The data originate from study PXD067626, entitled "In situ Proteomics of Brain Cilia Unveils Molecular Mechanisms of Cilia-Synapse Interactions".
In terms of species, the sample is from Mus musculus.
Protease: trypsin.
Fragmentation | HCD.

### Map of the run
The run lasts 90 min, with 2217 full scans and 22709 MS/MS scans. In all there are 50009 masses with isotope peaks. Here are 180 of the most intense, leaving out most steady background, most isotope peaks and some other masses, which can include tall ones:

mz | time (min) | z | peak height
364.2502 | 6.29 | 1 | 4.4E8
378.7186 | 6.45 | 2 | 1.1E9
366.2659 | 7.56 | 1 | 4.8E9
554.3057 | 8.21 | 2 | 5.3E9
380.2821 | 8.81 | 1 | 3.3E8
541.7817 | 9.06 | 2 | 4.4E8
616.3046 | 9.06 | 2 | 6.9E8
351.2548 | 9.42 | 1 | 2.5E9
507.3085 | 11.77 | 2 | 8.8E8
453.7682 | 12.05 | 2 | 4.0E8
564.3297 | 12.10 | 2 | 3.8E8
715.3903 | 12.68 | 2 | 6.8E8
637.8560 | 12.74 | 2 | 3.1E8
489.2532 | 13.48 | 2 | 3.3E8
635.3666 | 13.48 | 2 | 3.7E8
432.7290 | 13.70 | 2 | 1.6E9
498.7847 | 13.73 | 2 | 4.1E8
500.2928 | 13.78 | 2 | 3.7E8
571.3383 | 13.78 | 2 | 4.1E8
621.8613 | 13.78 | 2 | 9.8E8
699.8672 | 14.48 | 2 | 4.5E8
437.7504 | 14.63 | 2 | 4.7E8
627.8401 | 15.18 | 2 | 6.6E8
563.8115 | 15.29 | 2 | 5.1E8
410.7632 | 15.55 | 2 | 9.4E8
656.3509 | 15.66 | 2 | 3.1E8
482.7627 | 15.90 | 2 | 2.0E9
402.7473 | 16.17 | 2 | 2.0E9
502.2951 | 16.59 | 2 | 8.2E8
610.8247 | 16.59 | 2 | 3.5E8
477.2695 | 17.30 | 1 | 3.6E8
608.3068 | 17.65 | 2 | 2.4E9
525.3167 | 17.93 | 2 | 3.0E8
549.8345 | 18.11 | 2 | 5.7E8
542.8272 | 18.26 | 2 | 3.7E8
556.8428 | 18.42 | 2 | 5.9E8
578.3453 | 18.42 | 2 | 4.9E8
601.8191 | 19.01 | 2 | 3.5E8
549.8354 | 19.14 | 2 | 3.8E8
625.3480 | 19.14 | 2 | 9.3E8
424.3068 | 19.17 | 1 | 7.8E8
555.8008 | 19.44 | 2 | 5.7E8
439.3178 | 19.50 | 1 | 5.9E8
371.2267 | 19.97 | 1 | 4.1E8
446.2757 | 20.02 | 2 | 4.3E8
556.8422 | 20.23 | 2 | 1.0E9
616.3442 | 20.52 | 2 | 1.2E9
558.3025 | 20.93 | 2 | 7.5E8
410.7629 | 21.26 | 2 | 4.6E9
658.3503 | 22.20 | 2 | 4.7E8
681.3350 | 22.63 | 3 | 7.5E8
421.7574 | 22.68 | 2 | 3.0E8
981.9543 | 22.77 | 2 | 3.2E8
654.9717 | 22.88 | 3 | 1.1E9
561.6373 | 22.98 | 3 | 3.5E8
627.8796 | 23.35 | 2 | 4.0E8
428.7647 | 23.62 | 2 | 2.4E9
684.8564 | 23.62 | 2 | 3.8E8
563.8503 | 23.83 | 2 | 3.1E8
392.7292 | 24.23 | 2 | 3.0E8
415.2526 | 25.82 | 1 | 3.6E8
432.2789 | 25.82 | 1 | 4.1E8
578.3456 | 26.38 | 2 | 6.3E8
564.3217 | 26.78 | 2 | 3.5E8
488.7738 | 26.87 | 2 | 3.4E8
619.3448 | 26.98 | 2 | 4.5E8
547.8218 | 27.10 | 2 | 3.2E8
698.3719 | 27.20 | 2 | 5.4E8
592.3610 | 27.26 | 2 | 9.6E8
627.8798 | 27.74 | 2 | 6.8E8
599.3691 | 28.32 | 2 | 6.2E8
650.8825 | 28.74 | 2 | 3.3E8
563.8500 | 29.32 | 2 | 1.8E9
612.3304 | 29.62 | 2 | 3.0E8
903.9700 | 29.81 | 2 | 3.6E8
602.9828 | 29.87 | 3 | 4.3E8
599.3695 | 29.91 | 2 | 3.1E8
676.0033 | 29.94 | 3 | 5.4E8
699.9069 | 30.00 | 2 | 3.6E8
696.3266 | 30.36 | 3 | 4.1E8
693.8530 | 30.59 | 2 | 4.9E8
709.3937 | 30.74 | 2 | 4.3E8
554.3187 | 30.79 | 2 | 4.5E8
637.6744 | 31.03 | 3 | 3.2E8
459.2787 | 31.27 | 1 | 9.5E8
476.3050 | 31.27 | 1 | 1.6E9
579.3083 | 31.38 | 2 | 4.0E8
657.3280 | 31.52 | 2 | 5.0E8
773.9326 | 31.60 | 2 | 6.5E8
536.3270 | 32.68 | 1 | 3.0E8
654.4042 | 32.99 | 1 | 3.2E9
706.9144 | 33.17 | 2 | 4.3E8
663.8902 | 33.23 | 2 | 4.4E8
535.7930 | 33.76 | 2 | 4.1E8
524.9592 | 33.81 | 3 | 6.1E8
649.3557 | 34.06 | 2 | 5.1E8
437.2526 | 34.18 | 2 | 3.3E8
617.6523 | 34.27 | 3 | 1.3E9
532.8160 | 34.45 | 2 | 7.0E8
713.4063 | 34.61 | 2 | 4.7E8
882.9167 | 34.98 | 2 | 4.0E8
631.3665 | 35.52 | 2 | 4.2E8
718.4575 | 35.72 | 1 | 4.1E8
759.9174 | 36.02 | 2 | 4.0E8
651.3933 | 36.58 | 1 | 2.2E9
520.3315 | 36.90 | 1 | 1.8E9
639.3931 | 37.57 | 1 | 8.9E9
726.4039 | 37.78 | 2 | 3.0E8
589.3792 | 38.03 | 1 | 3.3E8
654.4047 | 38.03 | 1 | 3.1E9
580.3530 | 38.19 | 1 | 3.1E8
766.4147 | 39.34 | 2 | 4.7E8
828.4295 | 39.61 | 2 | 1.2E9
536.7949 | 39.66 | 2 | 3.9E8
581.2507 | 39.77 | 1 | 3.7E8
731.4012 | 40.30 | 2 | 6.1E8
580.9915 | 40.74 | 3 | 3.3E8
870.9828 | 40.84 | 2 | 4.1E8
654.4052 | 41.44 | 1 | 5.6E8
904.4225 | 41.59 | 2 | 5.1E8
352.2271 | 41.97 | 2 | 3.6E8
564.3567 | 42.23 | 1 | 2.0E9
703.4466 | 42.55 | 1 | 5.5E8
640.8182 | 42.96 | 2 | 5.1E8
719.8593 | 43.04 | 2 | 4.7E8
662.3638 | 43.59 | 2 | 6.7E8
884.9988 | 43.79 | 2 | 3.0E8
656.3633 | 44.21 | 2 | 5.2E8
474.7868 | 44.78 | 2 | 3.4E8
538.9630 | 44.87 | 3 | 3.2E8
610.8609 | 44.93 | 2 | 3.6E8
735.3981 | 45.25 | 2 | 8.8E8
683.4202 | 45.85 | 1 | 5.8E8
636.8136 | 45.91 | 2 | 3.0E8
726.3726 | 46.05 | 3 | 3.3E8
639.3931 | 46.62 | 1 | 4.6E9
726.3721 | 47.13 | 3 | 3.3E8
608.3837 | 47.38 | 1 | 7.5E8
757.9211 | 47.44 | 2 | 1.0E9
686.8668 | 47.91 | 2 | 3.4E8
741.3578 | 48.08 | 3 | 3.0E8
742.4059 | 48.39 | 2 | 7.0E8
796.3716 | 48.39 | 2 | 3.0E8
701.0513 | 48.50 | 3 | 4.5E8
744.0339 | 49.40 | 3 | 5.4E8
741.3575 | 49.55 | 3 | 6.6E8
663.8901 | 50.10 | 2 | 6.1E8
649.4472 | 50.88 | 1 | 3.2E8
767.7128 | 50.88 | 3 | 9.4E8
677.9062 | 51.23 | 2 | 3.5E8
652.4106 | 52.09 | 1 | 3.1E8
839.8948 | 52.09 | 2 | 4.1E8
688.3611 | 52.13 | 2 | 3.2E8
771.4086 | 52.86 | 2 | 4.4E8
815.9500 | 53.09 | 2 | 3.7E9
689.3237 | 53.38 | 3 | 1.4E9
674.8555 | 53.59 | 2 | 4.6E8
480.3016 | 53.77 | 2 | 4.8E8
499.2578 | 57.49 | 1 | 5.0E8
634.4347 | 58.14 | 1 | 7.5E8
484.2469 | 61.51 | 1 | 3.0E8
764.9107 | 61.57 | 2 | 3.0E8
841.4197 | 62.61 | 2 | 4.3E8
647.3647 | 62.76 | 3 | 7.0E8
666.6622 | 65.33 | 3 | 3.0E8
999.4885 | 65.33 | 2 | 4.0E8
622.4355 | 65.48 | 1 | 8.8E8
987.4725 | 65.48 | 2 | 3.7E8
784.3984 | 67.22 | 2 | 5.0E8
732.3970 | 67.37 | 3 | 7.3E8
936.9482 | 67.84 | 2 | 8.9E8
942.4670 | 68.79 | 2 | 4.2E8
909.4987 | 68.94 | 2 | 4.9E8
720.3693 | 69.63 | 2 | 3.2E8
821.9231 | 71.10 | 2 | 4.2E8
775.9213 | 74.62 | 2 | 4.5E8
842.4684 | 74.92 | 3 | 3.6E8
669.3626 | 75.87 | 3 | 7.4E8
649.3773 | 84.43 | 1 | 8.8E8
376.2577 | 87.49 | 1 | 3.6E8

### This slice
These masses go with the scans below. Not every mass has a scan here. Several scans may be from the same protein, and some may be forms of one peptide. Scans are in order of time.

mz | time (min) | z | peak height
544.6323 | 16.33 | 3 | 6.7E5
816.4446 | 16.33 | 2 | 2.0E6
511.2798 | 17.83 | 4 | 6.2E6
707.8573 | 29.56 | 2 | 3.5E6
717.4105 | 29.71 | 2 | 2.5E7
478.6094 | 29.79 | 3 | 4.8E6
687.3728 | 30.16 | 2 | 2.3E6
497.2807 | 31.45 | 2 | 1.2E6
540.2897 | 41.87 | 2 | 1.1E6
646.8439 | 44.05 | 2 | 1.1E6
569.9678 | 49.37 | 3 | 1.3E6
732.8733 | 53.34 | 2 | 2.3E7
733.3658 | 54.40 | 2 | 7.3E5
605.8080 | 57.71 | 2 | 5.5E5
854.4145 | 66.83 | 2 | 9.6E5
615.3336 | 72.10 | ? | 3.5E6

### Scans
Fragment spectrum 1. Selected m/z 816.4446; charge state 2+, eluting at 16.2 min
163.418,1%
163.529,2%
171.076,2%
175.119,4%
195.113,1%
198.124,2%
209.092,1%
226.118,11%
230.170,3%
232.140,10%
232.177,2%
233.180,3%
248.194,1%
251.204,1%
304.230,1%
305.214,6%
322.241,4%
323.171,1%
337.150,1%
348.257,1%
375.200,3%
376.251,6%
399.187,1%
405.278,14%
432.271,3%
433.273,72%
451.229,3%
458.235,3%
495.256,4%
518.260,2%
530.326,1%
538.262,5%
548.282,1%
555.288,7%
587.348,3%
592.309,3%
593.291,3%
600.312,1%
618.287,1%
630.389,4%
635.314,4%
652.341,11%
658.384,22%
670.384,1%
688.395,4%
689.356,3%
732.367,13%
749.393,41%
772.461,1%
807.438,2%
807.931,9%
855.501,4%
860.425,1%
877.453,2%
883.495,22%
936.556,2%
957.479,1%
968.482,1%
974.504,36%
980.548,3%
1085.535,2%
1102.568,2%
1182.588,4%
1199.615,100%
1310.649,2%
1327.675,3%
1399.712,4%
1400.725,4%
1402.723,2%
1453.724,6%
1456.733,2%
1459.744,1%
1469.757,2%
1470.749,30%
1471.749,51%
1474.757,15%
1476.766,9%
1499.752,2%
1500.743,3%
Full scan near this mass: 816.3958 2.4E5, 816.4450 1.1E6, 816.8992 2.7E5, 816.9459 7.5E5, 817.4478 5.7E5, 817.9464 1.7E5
First choice: [TMTpro]-QPQPQPPPPEGR
ID confidence: very strong
Matched peaks:
- y1, 175.12
- PP internal, 195.11
- PQ-CO internal, 198.12
- PQ internal, 226.12
- y2, 232.14
- whole tag, 305.21
- PQP internal, 323.17
- y7 2+, 375.20
- a1, 405.28
- b1, 433.27
- PQPQ internal, 451.23
- y4, 458.24
- PPPPE internal, 518.26
- b2, 530.33
- y5-NH3, 538.26
- PQPQP internal, 548.28
- y5, 555.29
- y11 2+, 600.31
- a3, 630.39
- y6-NH3, 635.31
- y6, 652.34
- b3, 658.38
- y7-NH3, 732.37
- y7, 749.39
- precursor-H2O 2+, 807.44
- precursor-NH3 2+, 807.93
- a5, 855.50
- y8-NH3, 860.43
- y8, 877.45
- b5, 883.50
- y9-NH3, 957.48
- y9, 974.50
- b6, 980.55
- y10-NH3, 1085.54
- y10, 1102.57
- y11-NH3, 1182.59
- y11, 1199.62

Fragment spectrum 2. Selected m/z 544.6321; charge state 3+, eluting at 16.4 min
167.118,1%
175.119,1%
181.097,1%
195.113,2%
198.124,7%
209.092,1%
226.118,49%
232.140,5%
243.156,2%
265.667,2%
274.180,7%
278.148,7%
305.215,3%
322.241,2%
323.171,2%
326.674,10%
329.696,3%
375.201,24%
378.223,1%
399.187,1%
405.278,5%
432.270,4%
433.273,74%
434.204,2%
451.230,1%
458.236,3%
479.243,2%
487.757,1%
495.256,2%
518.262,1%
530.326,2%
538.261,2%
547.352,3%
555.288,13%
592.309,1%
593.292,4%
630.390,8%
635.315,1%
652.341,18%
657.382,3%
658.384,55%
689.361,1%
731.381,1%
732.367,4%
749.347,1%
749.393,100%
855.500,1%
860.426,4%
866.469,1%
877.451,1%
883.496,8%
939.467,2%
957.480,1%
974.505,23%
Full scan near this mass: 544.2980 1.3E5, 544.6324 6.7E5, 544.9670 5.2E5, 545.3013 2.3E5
The same neutral mass as scan 1, at another charge and at about the same time. The peaks in common include that scan's y2, y4, y5, y6, y7, y7 2+, y8 and y9.
First choice: [TMTpro]-QPQPQPPPPEGR
ID confidence: very strong
Matched peaks:
- PP-CO internal, 167.12
- y1, 175.12
- y3 2+, 181.10
- PP internal, 195.11
- PQ-CO internal, 198.12
- PQ internal, 226.12
- y2, 232.14
- y5 2+, 278.15
- whole tag, 305.22
- PQP internal, 323.17
- y6 2+, 326.67
- y7 2+, 375.20
- a1, 405.28
- b1, 433.27
- PQPQ internal, 451.23
- y4, 458.24
- y9-NH3 2+, 479.24
- y9 2+, 487.76
- PPPPE internal, 518.26
- b2, 530.33
- y5-NH3, 538.26
- y5, 555.29
- a3, 630.39
- y6-NH3, 635.32
- y6, 652.34
- b3, 658.38
- y7-H2O, 731.38
- y7-NH3, 732.37
- y7, 749.39
- a5, 855.50
- y8-NH3, 860.43
- b5-NH3, 866.47
- y8, 877.45
- b5, 883.50
- y9-NH3, 957.48
- y9, 974.51

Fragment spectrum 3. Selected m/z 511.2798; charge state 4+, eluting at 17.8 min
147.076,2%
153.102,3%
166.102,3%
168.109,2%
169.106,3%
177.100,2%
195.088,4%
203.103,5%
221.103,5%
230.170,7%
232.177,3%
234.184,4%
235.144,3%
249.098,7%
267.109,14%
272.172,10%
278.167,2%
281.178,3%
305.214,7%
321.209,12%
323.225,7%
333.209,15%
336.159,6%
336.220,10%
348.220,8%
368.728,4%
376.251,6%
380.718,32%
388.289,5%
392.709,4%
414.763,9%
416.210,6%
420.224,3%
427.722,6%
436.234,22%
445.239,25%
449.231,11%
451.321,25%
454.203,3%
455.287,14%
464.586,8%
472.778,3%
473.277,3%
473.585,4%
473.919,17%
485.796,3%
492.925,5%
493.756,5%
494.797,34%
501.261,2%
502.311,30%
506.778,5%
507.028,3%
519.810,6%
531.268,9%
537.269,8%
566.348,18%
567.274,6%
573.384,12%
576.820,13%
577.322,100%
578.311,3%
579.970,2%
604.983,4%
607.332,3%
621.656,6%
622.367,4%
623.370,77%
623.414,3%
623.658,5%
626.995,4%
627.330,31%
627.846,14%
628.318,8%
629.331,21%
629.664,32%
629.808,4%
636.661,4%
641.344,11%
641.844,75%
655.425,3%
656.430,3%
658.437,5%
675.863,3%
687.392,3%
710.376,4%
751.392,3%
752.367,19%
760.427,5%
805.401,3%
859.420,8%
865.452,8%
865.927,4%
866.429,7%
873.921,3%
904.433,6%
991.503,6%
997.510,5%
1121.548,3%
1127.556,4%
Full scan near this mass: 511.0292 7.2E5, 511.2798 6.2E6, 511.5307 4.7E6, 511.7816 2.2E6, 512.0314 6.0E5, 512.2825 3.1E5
First choice: [TMTpro]-K[TMTpro]GDEDEHGDK[TMTpro]
ID confidence: very strong
Matched peaks:
- HG internal, 195.09
- EH-H2O internal, 249.10
- EH internal, 267.11
- whole tag, 305.21
- y4 2+, 380.72
- y5-H2O 2+, 436.23
- y5 2+, 445.24
- y1, 451.32
- b3 2+, 455.29
- b7 3+, 473.92
- b8 3+, 492.93
- precursor-H2O 4+, 506.78
- precursor-NH3 4+, 507.03
- b4 2+, 519.81
- b9 3+, 531.27
- y2, 566.35
- y7 2+, 567.27
- b5 2+, 577.32
- y3, 623.37
- b6 2+, 641.84
- b7 2+, 710.38
- y4, 760.43

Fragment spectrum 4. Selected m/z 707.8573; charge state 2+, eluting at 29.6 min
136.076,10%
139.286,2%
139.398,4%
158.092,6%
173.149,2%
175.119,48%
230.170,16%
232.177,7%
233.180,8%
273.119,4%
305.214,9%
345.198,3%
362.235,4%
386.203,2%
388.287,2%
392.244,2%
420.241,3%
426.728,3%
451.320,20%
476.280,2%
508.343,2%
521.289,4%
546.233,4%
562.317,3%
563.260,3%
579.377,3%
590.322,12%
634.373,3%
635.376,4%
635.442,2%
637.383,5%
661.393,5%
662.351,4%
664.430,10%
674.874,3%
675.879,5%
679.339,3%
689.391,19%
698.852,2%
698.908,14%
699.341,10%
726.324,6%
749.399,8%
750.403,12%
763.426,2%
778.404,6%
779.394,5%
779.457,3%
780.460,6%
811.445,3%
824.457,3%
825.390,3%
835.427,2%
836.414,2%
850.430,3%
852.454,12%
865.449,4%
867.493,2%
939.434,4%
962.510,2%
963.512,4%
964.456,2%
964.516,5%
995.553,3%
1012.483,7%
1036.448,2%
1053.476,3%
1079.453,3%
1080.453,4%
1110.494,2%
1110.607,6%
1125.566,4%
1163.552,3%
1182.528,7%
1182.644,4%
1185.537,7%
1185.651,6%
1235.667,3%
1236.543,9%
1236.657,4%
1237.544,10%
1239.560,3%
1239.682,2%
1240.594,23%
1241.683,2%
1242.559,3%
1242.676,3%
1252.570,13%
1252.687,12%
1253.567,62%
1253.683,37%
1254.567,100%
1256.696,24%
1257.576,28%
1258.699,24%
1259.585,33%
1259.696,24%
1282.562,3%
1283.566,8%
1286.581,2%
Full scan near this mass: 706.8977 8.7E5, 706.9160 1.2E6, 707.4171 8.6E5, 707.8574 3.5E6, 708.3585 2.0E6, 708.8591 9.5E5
First choice: [TMTpro]-GNNVYC[Carbamidomethyl]LDR
ID confidence: very strong
Matched peaks:
- Imm-Y, 136.08
- y1-NH3, 158.09
- y1, 175.12
- y2-NH3, 273.12
- whole tag, 305.21
- b1, 362.24
- y3-NH3, 386.20
- b2, 476.28
- y4-NH3, 546.23
- y4, 563.26
- b3, 590.32
- a4, 661.39
- b4, 689.39
- precursor-H2O 2+, 698.85
- precursor-NH3 2+, 699.34
- y5, 726.32
- a5, 824.46
- y6, 825.39
- b5-NH3, 835.43
- b5, 852.45
- y7, 939.43
- b6, 1012.48
- y8-NH3, 1036.45
- y8, 1053.48
- b7, 1125.57
- b8, 1240.59

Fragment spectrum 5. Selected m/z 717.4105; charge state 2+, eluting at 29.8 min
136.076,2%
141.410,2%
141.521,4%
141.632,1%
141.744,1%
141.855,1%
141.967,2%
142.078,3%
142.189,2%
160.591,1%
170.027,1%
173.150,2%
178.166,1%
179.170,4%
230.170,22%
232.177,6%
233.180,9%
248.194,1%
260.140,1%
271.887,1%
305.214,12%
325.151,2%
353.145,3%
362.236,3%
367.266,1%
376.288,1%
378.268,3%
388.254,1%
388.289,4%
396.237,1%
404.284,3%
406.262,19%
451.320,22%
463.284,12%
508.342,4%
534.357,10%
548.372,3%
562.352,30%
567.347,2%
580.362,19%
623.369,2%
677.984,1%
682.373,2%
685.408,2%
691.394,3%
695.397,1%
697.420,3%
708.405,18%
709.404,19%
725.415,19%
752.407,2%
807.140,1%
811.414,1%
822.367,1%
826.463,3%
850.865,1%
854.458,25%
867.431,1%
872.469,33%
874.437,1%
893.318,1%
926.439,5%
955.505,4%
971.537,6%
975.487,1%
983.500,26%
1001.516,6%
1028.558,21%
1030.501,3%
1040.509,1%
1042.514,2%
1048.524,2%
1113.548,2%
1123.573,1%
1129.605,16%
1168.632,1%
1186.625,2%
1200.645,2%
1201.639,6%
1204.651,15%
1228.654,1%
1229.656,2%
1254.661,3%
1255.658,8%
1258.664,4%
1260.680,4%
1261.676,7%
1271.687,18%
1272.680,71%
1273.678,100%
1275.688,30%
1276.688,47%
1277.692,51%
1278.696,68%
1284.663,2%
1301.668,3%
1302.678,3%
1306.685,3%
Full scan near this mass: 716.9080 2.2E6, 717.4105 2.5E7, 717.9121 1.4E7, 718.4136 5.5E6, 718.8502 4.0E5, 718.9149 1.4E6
First choice: [TMTpro]-TGVYEEK[TMTpro]
ID confidence: very strong
Matched peaks:
- Imm-Y, 136.08
- whole tag, 305.21
- a1, 378.27
- b1, 406.26
- y1, 451.32
- b2, 463.28
- a3, 534.36
- b3, 562.35
- y2, 580.36
- y3-H2O, 691.39
- a4, 697.42
- precursor-H2O 2+, 708.41
- y3, 709.40
- b4, 725.42
- a5, 826.46
- b5, 854.46
- y4, 872.47
- a6, 955.51
- y5, 971.54
- b6, 983.50
- y6, 1028.56

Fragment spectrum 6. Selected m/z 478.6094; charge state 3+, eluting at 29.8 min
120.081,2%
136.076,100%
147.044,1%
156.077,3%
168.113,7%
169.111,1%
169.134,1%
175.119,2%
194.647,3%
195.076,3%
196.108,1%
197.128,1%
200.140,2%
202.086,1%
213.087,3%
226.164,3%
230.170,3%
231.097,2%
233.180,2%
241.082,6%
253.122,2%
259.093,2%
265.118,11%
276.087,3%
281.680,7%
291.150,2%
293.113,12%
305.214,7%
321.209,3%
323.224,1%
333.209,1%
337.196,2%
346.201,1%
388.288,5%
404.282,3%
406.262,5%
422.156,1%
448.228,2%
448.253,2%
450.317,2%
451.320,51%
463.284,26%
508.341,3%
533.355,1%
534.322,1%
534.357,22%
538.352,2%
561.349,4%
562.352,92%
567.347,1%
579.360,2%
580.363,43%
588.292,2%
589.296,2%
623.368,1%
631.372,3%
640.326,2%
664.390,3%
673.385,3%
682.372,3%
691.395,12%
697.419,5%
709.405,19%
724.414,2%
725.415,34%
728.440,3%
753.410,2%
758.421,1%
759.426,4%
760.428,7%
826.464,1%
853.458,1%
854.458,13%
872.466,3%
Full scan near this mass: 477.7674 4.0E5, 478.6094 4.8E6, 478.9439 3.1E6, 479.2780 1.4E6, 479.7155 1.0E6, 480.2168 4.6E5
The same neutral mass as scan 5, at another charge and at about the same time. Recurring here: scan 5's b2, b3, b4, b5, y1, y2, y3 and y4.
First choice: [TMTpro]-TGVYEEK[TMTpro]
ID confidence: very strong
Matched peaks:
- Imm-Y, 136.08
- y1 2+, 226.16
- EE-CO internal, 231.10
- EE-H2O internal, 241.08
- EE internal, 259.09
- YE-CO internal, 265.12
- y2-H2O 2+, 281.68
- YE internal, 293.11
- whole tag, 305.21
- y3-H2O 2+, 346.20
- b1, 406.26
- YEE internal, 422.16
- y1, 451.32
- b2, 463.28
- a3, 534.36
- b3, 562.35
- y2, 580.36
- y3-H2O, 691.40
- a4, 697.42
- y3, 709.41
- b4, 725.42
- a5, 826.46
- b5, 854.46
- y4, 872.47

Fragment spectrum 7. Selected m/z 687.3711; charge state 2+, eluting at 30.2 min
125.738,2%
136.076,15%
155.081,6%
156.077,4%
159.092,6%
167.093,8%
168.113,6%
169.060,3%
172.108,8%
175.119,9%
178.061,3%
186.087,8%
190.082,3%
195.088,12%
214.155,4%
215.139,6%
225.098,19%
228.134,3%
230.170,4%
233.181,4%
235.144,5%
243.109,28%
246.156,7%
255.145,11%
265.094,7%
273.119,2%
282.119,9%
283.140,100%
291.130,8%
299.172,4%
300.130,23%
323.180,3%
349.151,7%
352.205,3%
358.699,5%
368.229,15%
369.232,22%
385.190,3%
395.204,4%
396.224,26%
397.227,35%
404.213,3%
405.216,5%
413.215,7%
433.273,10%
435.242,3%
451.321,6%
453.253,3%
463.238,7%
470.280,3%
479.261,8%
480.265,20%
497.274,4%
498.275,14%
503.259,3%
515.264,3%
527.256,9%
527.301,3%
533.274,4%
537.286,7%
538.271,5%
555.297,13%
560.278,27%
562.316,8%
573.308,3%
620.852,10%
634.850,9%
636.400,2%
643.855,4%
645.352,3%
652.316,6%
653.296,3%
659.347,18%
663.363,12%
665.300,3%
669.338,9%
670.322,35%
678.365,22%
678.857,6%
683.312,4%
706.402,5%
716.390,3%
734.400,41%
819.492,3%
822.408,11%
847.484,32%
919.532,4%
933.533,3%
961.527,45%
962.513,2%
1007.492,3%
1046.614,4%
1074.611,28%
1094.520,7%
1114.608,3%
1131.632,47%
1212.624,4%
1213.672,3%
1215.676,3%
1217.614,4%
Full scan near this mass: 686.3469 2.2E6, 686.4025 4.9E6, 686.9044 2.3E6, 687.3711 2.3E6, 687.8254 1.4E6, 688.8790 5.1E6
First choice: [TMTpro]-QETAINIGHS
ID confidence: very strong
Matched peaks:
- y2-H2O, 225.10
- y2, 243.11
- y3-H2O, 282.12
- AIN internal, 299.17
- y3, 300.13
- y4-H2O, 395.20
- y4, 413.22
- b1, 433.27
- y5, 527.26
- b2, 562.32
- b9 2+, 634.85
- b3-H2O, 645.35
- b3, 663.36
- precursor-H2O 2+, 678.37
- precursor-NH3 2+, 678.86
- a4, 706.40
- b4-H2O, 716.39
- b4, 734.40
- a5, 819.49
- b5, 847.48
- a6, 933.53
- b6, 961.53
- a7, 1046.61
- b7, 1074.61
- b8-NH3, 1114.61
- b8, 1131.63

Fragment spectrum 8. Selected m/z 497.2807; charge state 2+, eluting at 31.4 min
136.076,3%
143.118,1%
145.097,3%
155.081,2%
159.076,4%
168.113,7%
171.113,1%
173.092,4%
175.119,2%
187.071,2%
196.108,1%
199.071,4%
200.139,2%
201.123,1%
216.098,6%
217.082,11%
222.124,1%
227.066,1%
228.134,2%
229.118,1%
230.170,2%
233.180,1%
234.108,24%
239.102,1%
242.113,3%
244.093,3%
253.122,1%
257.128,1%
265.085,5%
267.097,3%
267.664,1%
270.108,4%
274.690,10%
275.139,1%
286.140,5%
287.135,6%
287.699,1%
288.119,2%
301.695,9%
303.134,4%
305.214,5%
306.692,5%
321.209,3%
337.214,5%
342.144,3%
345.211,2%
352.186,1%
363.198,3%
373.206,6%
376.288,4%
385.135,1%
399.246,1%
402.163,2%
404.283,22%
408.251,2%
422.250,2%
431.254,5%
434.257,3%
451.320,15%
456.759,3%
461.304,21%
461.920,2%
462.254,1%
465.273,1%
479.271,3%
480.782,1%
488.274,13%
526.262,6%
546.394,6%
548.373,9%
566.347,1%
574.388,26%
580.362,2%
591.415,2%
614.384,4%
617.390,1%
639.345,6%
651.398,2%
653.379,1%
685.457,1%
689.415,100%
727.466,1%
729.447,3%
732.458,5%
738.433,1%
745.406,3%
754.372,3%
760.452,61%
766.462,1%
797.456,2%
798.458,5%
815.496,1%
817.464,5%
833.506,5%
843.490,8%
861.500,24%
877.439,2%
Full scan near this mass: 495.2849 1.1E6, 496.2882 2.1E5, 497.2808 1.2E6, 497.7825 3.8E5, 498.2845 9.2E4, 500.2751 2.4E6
First choice: [TMTpro]-VGLDATN
ID confidence: very strong
Matched peaks:
- GL-CO internal, 143.12
- AT-CO internal, 145.10
- AT-H2O internal, 155.08
- DA-CO internal, 159.08
- GL internal, 171.11
- AT internal, 173.09
- DA internal, 187.07
- LD-CO internal, 201.12
- y2-H2O, 216.10
- y2-NH3, 217.08
- LD internal, 229.12
- y2, 234.11
- GLD internal, 286.14
- y3-H2O, 287.14
- y3-NH3, 288.12
- whole tag, 305.21
- a1, 376.29
- y4-H2O, 402.16
- b1, 404.28
- b2, 461.30
- precursor-H2O 2+, 488.27
- a3, 546.39
- b3, 574.39
- b4, 689.42
- a5, 732.46
- b5, 760.45
- a6, 833.51
- b6-H2O, 843.49
- b6, 861.50

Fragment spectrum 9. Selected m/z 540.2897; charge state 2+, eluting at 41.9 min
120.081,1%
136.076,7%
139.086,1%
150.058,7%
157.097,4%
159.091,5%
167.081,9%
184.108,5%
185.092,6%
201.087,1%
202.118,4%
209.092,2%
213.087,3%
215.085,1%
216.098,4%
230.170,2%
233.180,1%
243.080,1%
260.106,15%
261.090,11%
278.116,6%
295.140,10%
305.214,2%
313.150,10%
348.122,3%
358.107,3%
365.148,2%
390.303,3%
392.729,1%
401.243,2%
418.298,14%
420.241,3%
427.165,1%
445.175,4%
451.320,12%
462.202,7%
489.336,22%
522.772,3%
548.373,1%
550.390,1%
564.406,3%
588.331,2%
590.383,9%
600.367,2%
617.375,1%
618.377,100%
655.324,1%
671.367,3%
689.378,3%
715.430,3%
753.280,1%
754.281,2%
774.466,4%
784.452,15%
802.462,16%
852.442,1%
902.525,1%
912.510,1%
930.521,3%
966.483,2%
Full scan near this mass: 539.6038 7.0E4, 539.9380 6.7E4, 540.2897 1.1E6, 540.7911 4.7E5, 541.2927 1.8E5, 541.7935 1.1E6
First choice: [TMTpro]-LAEPSQM
ID confidence: very strong
Matched peaks:
- y1, 150.06
- PS-CO internal, 157.10
- PS-H2O internal, 167.08
- PS internal, 185.09
- AE internal, 201.09
- SQ internal, 216.10
- y2-H2O, 260.11
- y2-NH3, 261.09
- y2, 278.12
- PSQ-H2O internal, 295.14
- whole tag, 305.21
- PSQ internal, 313.15
- y3-NH3, 348.12
- y3, 365.15
- a1, 390.30
- b1, 418.30
- y4-NH3, 445.18
- y4, 462.20
- b2, 489.34
- a3, 590.38
- b3-H2O, 600.37
- b3, 618.38
- b4, 715.43
- a5, 774.47
- b5-H2O, 784.45
- b5, 802.46
- a6, 902.53
- b6-H2O, 912.51
- b6, 930.52

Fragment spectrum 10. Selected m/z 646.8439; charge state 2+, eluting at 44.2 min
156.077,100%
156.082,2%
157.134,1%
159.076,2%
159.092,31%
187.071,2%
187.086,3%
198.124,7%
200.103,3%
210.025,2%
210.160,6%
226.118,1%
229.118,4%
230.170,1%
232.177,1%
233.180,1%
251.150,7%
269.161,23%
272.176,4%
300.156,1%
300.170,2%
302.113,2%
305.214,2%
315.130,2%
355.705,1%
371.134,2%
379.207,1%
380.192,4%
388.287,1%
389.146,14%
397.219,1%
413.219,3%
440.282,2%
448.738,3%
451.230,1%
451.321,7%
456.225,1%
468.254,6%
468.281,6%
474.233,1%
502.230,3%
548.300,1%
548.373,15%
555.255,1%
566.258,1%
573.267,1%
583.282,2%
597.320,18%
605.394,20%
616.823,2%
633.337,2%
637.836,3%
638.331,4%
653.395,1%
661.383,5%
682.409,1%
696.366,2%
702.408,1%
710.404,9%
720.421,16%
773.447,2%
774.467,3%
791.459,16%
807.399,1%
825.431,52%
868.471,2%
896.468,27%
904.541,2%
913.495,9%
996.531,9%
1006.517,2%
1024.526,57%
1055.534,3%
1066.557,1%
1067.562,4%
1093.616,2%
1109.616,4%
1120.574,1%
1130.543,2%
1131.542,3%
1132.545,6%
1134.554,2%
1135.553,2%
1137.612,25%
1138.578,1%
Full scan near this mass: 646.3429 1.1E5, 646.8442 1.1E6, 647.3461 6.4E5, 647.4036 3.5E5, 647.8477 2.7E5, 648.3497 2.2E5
First choice: [TMTpro]-YELDAQLH
ID confidence: very strong
Matched peaks:
- y1, 156.08
- DA-CO internal, 159.08
- DA internal, 187.07
- AQ internal, 200.10
- y4-NH3 2+, 226.12
- LD internal, 229.12
- y2-H2O, 251.15
- y2, 269.16
- LDA internal, 300.16
- whole tag, 305.21
- DAQ internal, 315.13
- y3-H2O, 379.21
- y3-NH3, 380.19
- y3, 397.22
- a1, 440.28
- y4-NH3, 451.23
- y4, 468.25
- b1, 468.28
- y5-NH3, 566.26
- y5, 583.28
- b2, 597.32
- precursor-H2O 2+, 637.84
- precursor-NH3 2+, 638.33
- a3, 682.41
- y6, 696.37
- b3, 710.40
- y7-H2O, 807.40
- b4, 825.43
- a5, 868.47
- b5, 896.47
- a6, 996.53
- b6-H2O, 1006.52
- b6, 1024.53
- a7, 1109.62
- b7-NH3, 1120.57
- b7, 1137.61

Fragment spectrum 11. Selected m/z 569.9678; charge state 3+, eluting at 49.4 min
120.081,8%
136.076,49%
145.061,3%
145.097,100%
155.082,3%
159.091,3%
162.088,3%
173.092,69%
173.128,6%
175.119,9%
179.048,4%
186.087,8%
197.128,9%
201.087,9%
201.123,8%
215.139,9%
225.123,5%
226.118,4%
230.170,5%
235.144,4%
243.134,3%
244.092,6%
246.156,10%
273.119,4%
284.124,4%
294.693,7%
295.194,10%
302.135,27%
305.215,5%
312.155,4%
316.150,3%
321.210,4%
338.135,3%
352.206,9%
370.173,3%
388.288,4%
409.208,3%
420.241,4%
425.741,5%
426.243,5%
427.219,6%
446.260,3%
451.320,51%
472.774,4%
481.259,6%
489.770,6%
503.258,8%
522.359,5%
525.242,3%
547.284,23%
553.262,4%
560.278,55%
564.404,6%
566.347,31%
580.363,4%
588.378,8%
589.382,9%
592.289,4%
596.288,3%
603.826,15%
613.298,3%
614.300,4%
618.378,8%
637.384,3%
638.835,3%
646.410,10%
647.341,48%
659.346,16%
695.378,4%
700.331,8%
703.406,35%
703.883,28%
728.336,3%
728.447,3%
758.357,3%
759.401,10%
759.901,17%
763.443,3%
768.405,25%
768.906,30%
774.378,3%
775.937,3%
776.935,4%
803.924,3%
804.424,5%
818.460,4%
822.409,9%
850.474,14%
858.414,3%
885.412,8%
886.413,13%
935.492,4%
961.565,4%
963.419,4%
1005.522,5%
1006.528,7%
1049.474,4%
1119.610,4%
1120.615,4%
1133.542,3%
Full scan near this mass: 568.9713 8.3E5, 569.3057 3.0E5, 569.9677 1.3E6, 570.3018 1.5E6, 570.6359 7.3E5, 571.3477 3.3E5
First choice: TAELSLDQFHDK[TMTpro]
ID confidence: very strong
Matched peaks:
- Imm-F, 120.08
- a2, 145.10
- b2-H2O, 155.08
- b2, 173.09
- LS-CO internal, 173.13
- AE internal, 201.09
- LS internal, 201.12
- EL-CO internal, 215.14
- EL-H2O internal, 225.12
- EL internal, 243.13
- DQ internal, 244.09
- b3-H2O, 284.12
- b3, 302.14
- whole tag, 305.22
- SLD internal, 316.15
- y3 2+, 352.21
- y4 2+, 425.74
- y4 2+ iso1, 426.24
- y1, 451.32
- y5-NH3 2+, 481.26
- y5 2+, 489.77
- y6 2+, 547.28
- y2, 566.35
- y7 2+, 603.83
- y8-NH3 2+, 638.84
- y8 2+, 647.34
- y3, 703.41
- y9 2+, 703.88
- y10-H2O 2+, 759.40
- y10-H2O 2+ iso1, 759.90
- y10 2+, 768.41
- y10 2+ iso1, 768.91
- y11 2+, 803.92
- y11 2+ iso1, 804.42
- y4, 850.47
- b8, 858.41

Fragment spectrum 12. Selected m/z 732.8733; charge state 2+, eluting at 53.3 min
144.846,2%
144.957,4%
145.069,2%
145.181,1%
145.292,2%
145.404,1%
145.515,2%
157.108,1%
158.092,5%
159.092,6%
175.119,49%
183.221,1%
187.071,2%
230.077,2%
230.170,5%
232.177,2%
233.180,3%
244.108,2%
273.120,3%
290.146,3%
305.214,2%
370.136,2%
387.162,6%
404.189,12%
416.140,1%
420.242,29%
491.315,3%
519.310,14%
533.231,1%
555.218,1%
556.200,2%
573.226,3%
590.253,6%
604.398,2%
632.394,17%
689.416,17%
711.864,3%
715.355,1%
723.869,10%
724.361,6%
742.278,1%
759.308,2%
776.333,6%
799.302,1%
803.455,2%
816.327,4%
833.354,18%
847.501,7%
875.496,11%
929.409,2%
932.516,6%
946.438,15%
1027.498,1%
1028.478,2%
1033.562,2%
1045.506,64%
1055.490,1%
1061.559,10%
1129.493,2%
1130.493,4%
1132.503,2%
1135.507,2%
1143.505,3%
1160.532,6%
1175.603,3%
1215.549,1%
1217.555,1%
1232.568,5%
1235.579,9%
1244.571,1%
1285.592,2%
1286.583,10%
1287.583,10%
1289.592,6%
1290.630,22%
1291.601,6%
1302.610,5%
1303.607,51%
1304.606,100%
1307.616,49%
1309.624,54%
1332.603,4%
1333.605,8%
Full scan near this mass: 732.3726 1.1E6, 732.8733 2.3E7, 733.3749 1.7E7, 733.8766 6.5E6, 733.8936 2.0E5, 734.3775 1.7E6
First choice: [TMTpro]-DVLGWGENDR
ID confidence: very strong
Matched peaks:
- y1-H2O, 157.11
- y1-NH3, 158.09
- Imm-W, 159.09
- y1, 175.12
- GE internal, 187.07
- ND internal, 230.08
- GW internal, 244.11
- y2-NH3, 273.12
- y2, 290.15
- whole tag, 305.21
- y3-NH3, 387.16
- y3, 404.19
- GEND internal, 416.14
- b1, 420.24
- a2, 491.32
- b2, 519.31
- y4, 533.23
- y5-NH3, 573.23
- y5, 590.25
- a3, 604.40
- b3, 632.39
- b4, 689.42
- precursor-H2O 2+, 723.87
- precursor-NH3 2+, 724.36
- y6-NH3, 759.31
- y6, 776.33
- y7-NH3, 816.33
- y7, 833.35
- a5, 847.50
- b5, 875.50
- y8-NH3, 929.41
- b6, 932.52
- y8, 946.44
- y9-H2O, 1027.50
- y9-NH3, 1028.48
- a7, 1033.56
- y9, 1045.51
- b7, 1061.56
- b8, 1175.60
- b9, 1290.63

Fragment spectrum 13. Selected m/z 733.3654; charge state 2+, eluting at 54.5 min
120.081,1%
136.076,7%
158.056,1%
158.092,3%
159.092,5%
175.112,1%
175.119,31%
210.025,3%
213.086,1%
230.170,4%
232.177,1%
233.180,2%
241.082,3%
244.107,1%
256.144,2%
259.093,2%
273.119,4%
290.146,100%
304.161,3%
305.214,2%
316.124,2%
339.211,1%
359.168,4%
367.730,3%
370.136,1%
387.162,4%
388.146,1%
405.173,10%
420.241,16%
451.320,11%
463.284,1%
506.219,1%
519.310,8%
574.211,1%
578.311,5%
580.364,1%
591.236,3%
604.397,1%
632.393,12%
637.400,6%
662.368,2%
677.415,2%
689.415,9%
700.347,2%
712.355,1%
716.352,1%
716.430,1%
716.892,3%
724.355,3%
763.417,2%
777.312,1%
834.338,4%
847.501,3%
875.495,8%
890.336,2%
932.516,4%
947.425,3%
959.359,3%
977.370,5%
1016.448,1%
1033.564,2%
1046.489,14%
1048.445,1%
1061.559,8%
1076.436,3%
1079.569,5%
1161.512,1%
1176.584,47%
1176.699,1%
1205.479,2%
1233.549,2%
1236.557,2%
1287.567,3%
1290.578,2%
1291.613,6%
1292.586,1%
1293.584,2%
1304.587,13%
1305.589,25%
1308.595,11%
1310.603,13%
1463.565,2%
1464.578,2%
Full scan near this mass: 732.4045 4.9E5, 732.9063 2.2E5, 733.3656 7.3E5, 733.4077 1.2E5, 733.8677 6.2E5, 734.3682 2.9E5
Compared with scan 12, the neutral mass is about 0.98 Da heavier. Shared peaks include scan 12's b2, b3, b4, b5, b6, b7, y1 and y2. Moved by the same mass: scan 12's b8 to 1176.58, b9 to 1291.61, y3 to 405.17, y5 to 591.24, y6 to 777.31.
First choice: [TMTpro]-DVLGWGEN[Deamidated]DR
ID confidence: very strong
Matched peaks:
- y1-NH3, 158.09
- Imm-W, 159.09
- y1, 175.12
- GW internal, 244.11
- y2-NH3, 273.12
- y2, 290.15
- whole tag, 305.21
- y3-H2O, 387.16
- y3-NH3, 388.15
- y3, 405.17
- b1, 420.24
- b2, 519.31
- y5-NH3, 574.21
- y5, 591.24
- a3, 604.40
- b3, 632.39
- b4, 689.42
- precursor-H2O 2+, 724.36
- y6, 777.31
- y7, 834.34
- a5, 847.50
- b5, 875.50
- b6, 932.52
- y8, 947.43
- a7, 1033.56
- y9, 1046.49
- b7, 1061.56
- b8, 1176.58
- b9, 1291.61

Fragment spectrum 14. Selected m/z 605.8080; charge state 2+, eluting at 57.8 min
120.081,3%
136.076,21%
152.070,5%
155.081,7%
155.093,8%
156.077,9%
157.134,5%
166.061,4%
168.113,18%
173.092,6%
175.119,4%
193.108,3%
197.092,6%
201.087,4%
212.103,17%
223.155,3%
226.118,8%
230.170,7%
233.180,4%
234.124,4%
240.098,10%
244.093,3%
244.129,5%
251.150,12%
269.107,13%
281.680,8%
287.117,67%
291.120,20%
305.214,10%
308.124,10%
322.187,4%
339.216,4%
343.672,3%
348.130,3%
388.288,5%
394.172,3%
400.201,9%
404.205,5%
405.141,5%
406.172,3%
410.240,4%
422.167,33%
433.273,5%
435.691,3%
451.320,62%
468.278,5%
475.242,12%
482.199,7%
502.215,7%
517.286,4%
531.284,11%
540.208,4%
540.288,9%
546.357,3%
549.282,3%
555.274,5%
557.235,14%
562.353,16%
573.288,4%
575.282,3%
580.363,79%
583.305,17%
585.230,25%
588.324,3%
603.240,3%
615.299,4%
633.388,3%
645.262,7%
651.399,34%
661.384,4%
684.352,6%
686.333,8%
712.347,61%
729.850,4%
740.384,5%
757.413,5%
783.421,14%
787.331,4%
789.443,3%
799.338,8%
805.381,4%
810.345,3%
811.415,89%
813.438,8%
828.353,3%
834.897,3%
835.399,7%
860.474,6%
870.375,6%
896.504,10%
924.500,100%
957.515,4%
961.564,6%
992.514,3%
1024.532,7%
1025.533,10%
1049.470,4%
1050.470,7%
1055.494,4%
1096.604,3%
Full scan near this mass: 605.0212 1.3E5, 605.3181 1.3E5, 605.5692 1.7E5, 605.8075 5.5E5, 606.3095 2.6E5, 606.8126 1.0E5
First choice: [TMTpro]-YDEVLHM
ID confidence: very strong
Matched peaks:
- Imm-Y, 136.08
- y2-H2O, 269.11
- y2, 287.12
- whole tag, 305.21
- y3, 400.20
- b1, 468.28
- b6 2+, 531.28
- b2, 583.31
- a3, 684.35
- b3, 712.35
- a4, 783.42
- b4, 811.42
- a5, 896.50
- b5, 924.50

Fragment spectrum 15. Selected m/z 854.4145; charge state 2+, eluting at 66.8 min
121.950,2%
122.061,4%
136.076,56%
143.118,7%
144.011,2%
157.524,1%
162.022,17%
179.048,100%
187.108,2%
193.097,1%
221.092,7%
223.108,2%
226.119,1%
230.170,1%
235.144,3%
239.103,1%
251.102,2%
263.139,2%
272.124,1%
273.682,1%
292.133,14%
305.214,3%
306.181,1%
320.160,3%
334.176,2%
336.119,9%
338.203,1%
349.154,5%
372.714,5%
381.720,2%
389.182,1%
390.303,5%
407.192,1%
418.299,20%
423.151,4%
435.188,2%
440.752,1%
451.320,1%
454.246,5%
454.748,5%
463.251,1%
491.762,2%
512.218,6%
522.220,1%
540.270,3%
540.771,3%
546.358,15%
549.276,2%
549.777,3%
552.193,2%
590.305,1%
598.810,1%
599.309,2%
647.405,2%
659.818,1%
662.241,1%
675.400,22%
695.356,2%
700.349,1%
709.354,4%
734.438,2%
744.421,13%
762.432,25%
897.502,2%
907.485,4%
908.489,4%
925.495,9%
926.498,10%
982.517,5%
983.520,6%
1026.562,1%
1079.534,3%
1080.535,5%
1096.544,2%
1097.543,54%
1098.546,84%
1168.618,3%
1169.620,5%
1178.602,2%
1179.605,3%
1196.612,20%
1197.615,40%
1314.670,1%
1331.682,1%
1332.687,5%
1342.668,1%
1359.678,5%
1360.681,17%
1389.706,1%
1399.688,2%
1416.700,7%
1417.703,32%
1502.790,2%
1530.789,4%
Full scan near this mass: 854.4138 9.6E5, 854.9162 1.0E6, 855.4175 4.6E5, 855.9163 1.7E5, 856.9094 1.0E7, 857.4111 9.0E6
First choice: [TMTpro]-IQESYGDVYGIC[Carbamidomethyl]
ID confidence: very strong
Matched peaks:
- Imm-Y, 136.08
- y1, 179.05
- YG-CO internal, 193.10
- YG internal, 221.09
- SY-CO internal, 223.11
- VY-CO internal, 235.14
- SY internal, 251.10
- VY internal, 263.14
- GDV internal, 272.12
- y2, 292.13
- whole tag, 305.21
- VYG internal, 320.16
- YGI internal, 334.18
- YGD internal, 336.12
- y3, 349.15
- a1, 390.30
- b1, 418.30
- SYGD internal, 423.15
- YGDV internal, 435.19
- y4, 512.22
- b2, 546.36
- a3, 647.41
- b3, 675.40
- a4, 734.44
- b4-H2O, 744.42
- b4, 762.43
- a5, 897.50
- b5-H2O, 907.49
- b5-H2O iso1, 908.49
- b5, 925.50
- b5 iso1, 926.50
- b6, 982.52
- b6 iso1, 983.52
- b7-H2O, 1079.53
- b7, 1097.54
- a8, 1168.62
- b8-H2O, 1178.60
- b8, 1196.61
- a9, 1331.68
- b9, 1359.68
- b10, 1416.70

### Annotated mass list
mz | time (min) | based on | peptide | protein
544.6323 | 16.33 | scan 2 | [TMTpro]-QPQPQPPPPEGR | Mars1
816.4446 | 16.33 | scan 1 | [TMTpro]-QPQPQPPPPEGR | Mars1
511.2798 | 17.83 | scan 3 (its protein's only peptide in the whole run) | [TMTpro]-K[TMTpro]GDEDEHGDK[TMTpro] | Ddx23 (rests on one peptide)
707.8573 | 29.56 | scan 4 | [TMTpro]-GNNVYC[Carbamidomethyl]LDR | Copa
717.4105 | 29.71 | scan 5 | [TMTpro]-TGVYEEK[TMTpro] | Canx
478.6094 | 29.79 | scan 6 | [TMTpro]-TGVYEEK[TMTpro] | Canx
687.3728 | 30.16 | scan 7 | [TMTpro]-QETAINIGHS | Atp8a1
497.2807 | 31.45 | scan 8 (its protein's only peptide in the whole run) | [TMTpro]-VGLDATN | Babam2 (rests on one peptide)
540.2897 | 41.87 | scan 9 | [TMTpro]-LAEPSQM | Ctnnb1
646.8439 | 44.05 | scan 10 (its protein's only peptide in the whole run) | [TMTpro]-YELDAQLH | Rhbdf1 (rests on one peptide)
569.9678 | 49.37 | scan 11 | TAELSLDQFHDK[TMTpro] | Canx
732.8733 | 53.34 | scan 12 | [TMTpro]-DVLGWGENDR | Ppp1cc
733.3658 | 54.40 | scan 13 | [TMTpro]-DVLGWGEN[Deamidated]DR | Ppp1cc
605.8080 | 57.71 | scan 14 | [TMTpro]-YDEVLHM | Copa
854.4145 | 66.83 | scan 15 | [TMTpro]-IQESYGDVYGIC[Carbamidomethyl] | Atp2b1
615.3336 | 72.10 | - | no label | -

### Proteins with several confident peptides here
- Scans 4 and 14: 2 peptides of Coatomer subunit alpha (Copa, Q8CIE6). These scans cover residues 575-583 and 608-614 of its 1224 residues.
- Scans 5, 6 and 11: 2 peptides of Calnexin (Canx, P35564). These scans cover residues 172-183 and 212-218 of its 591 residues.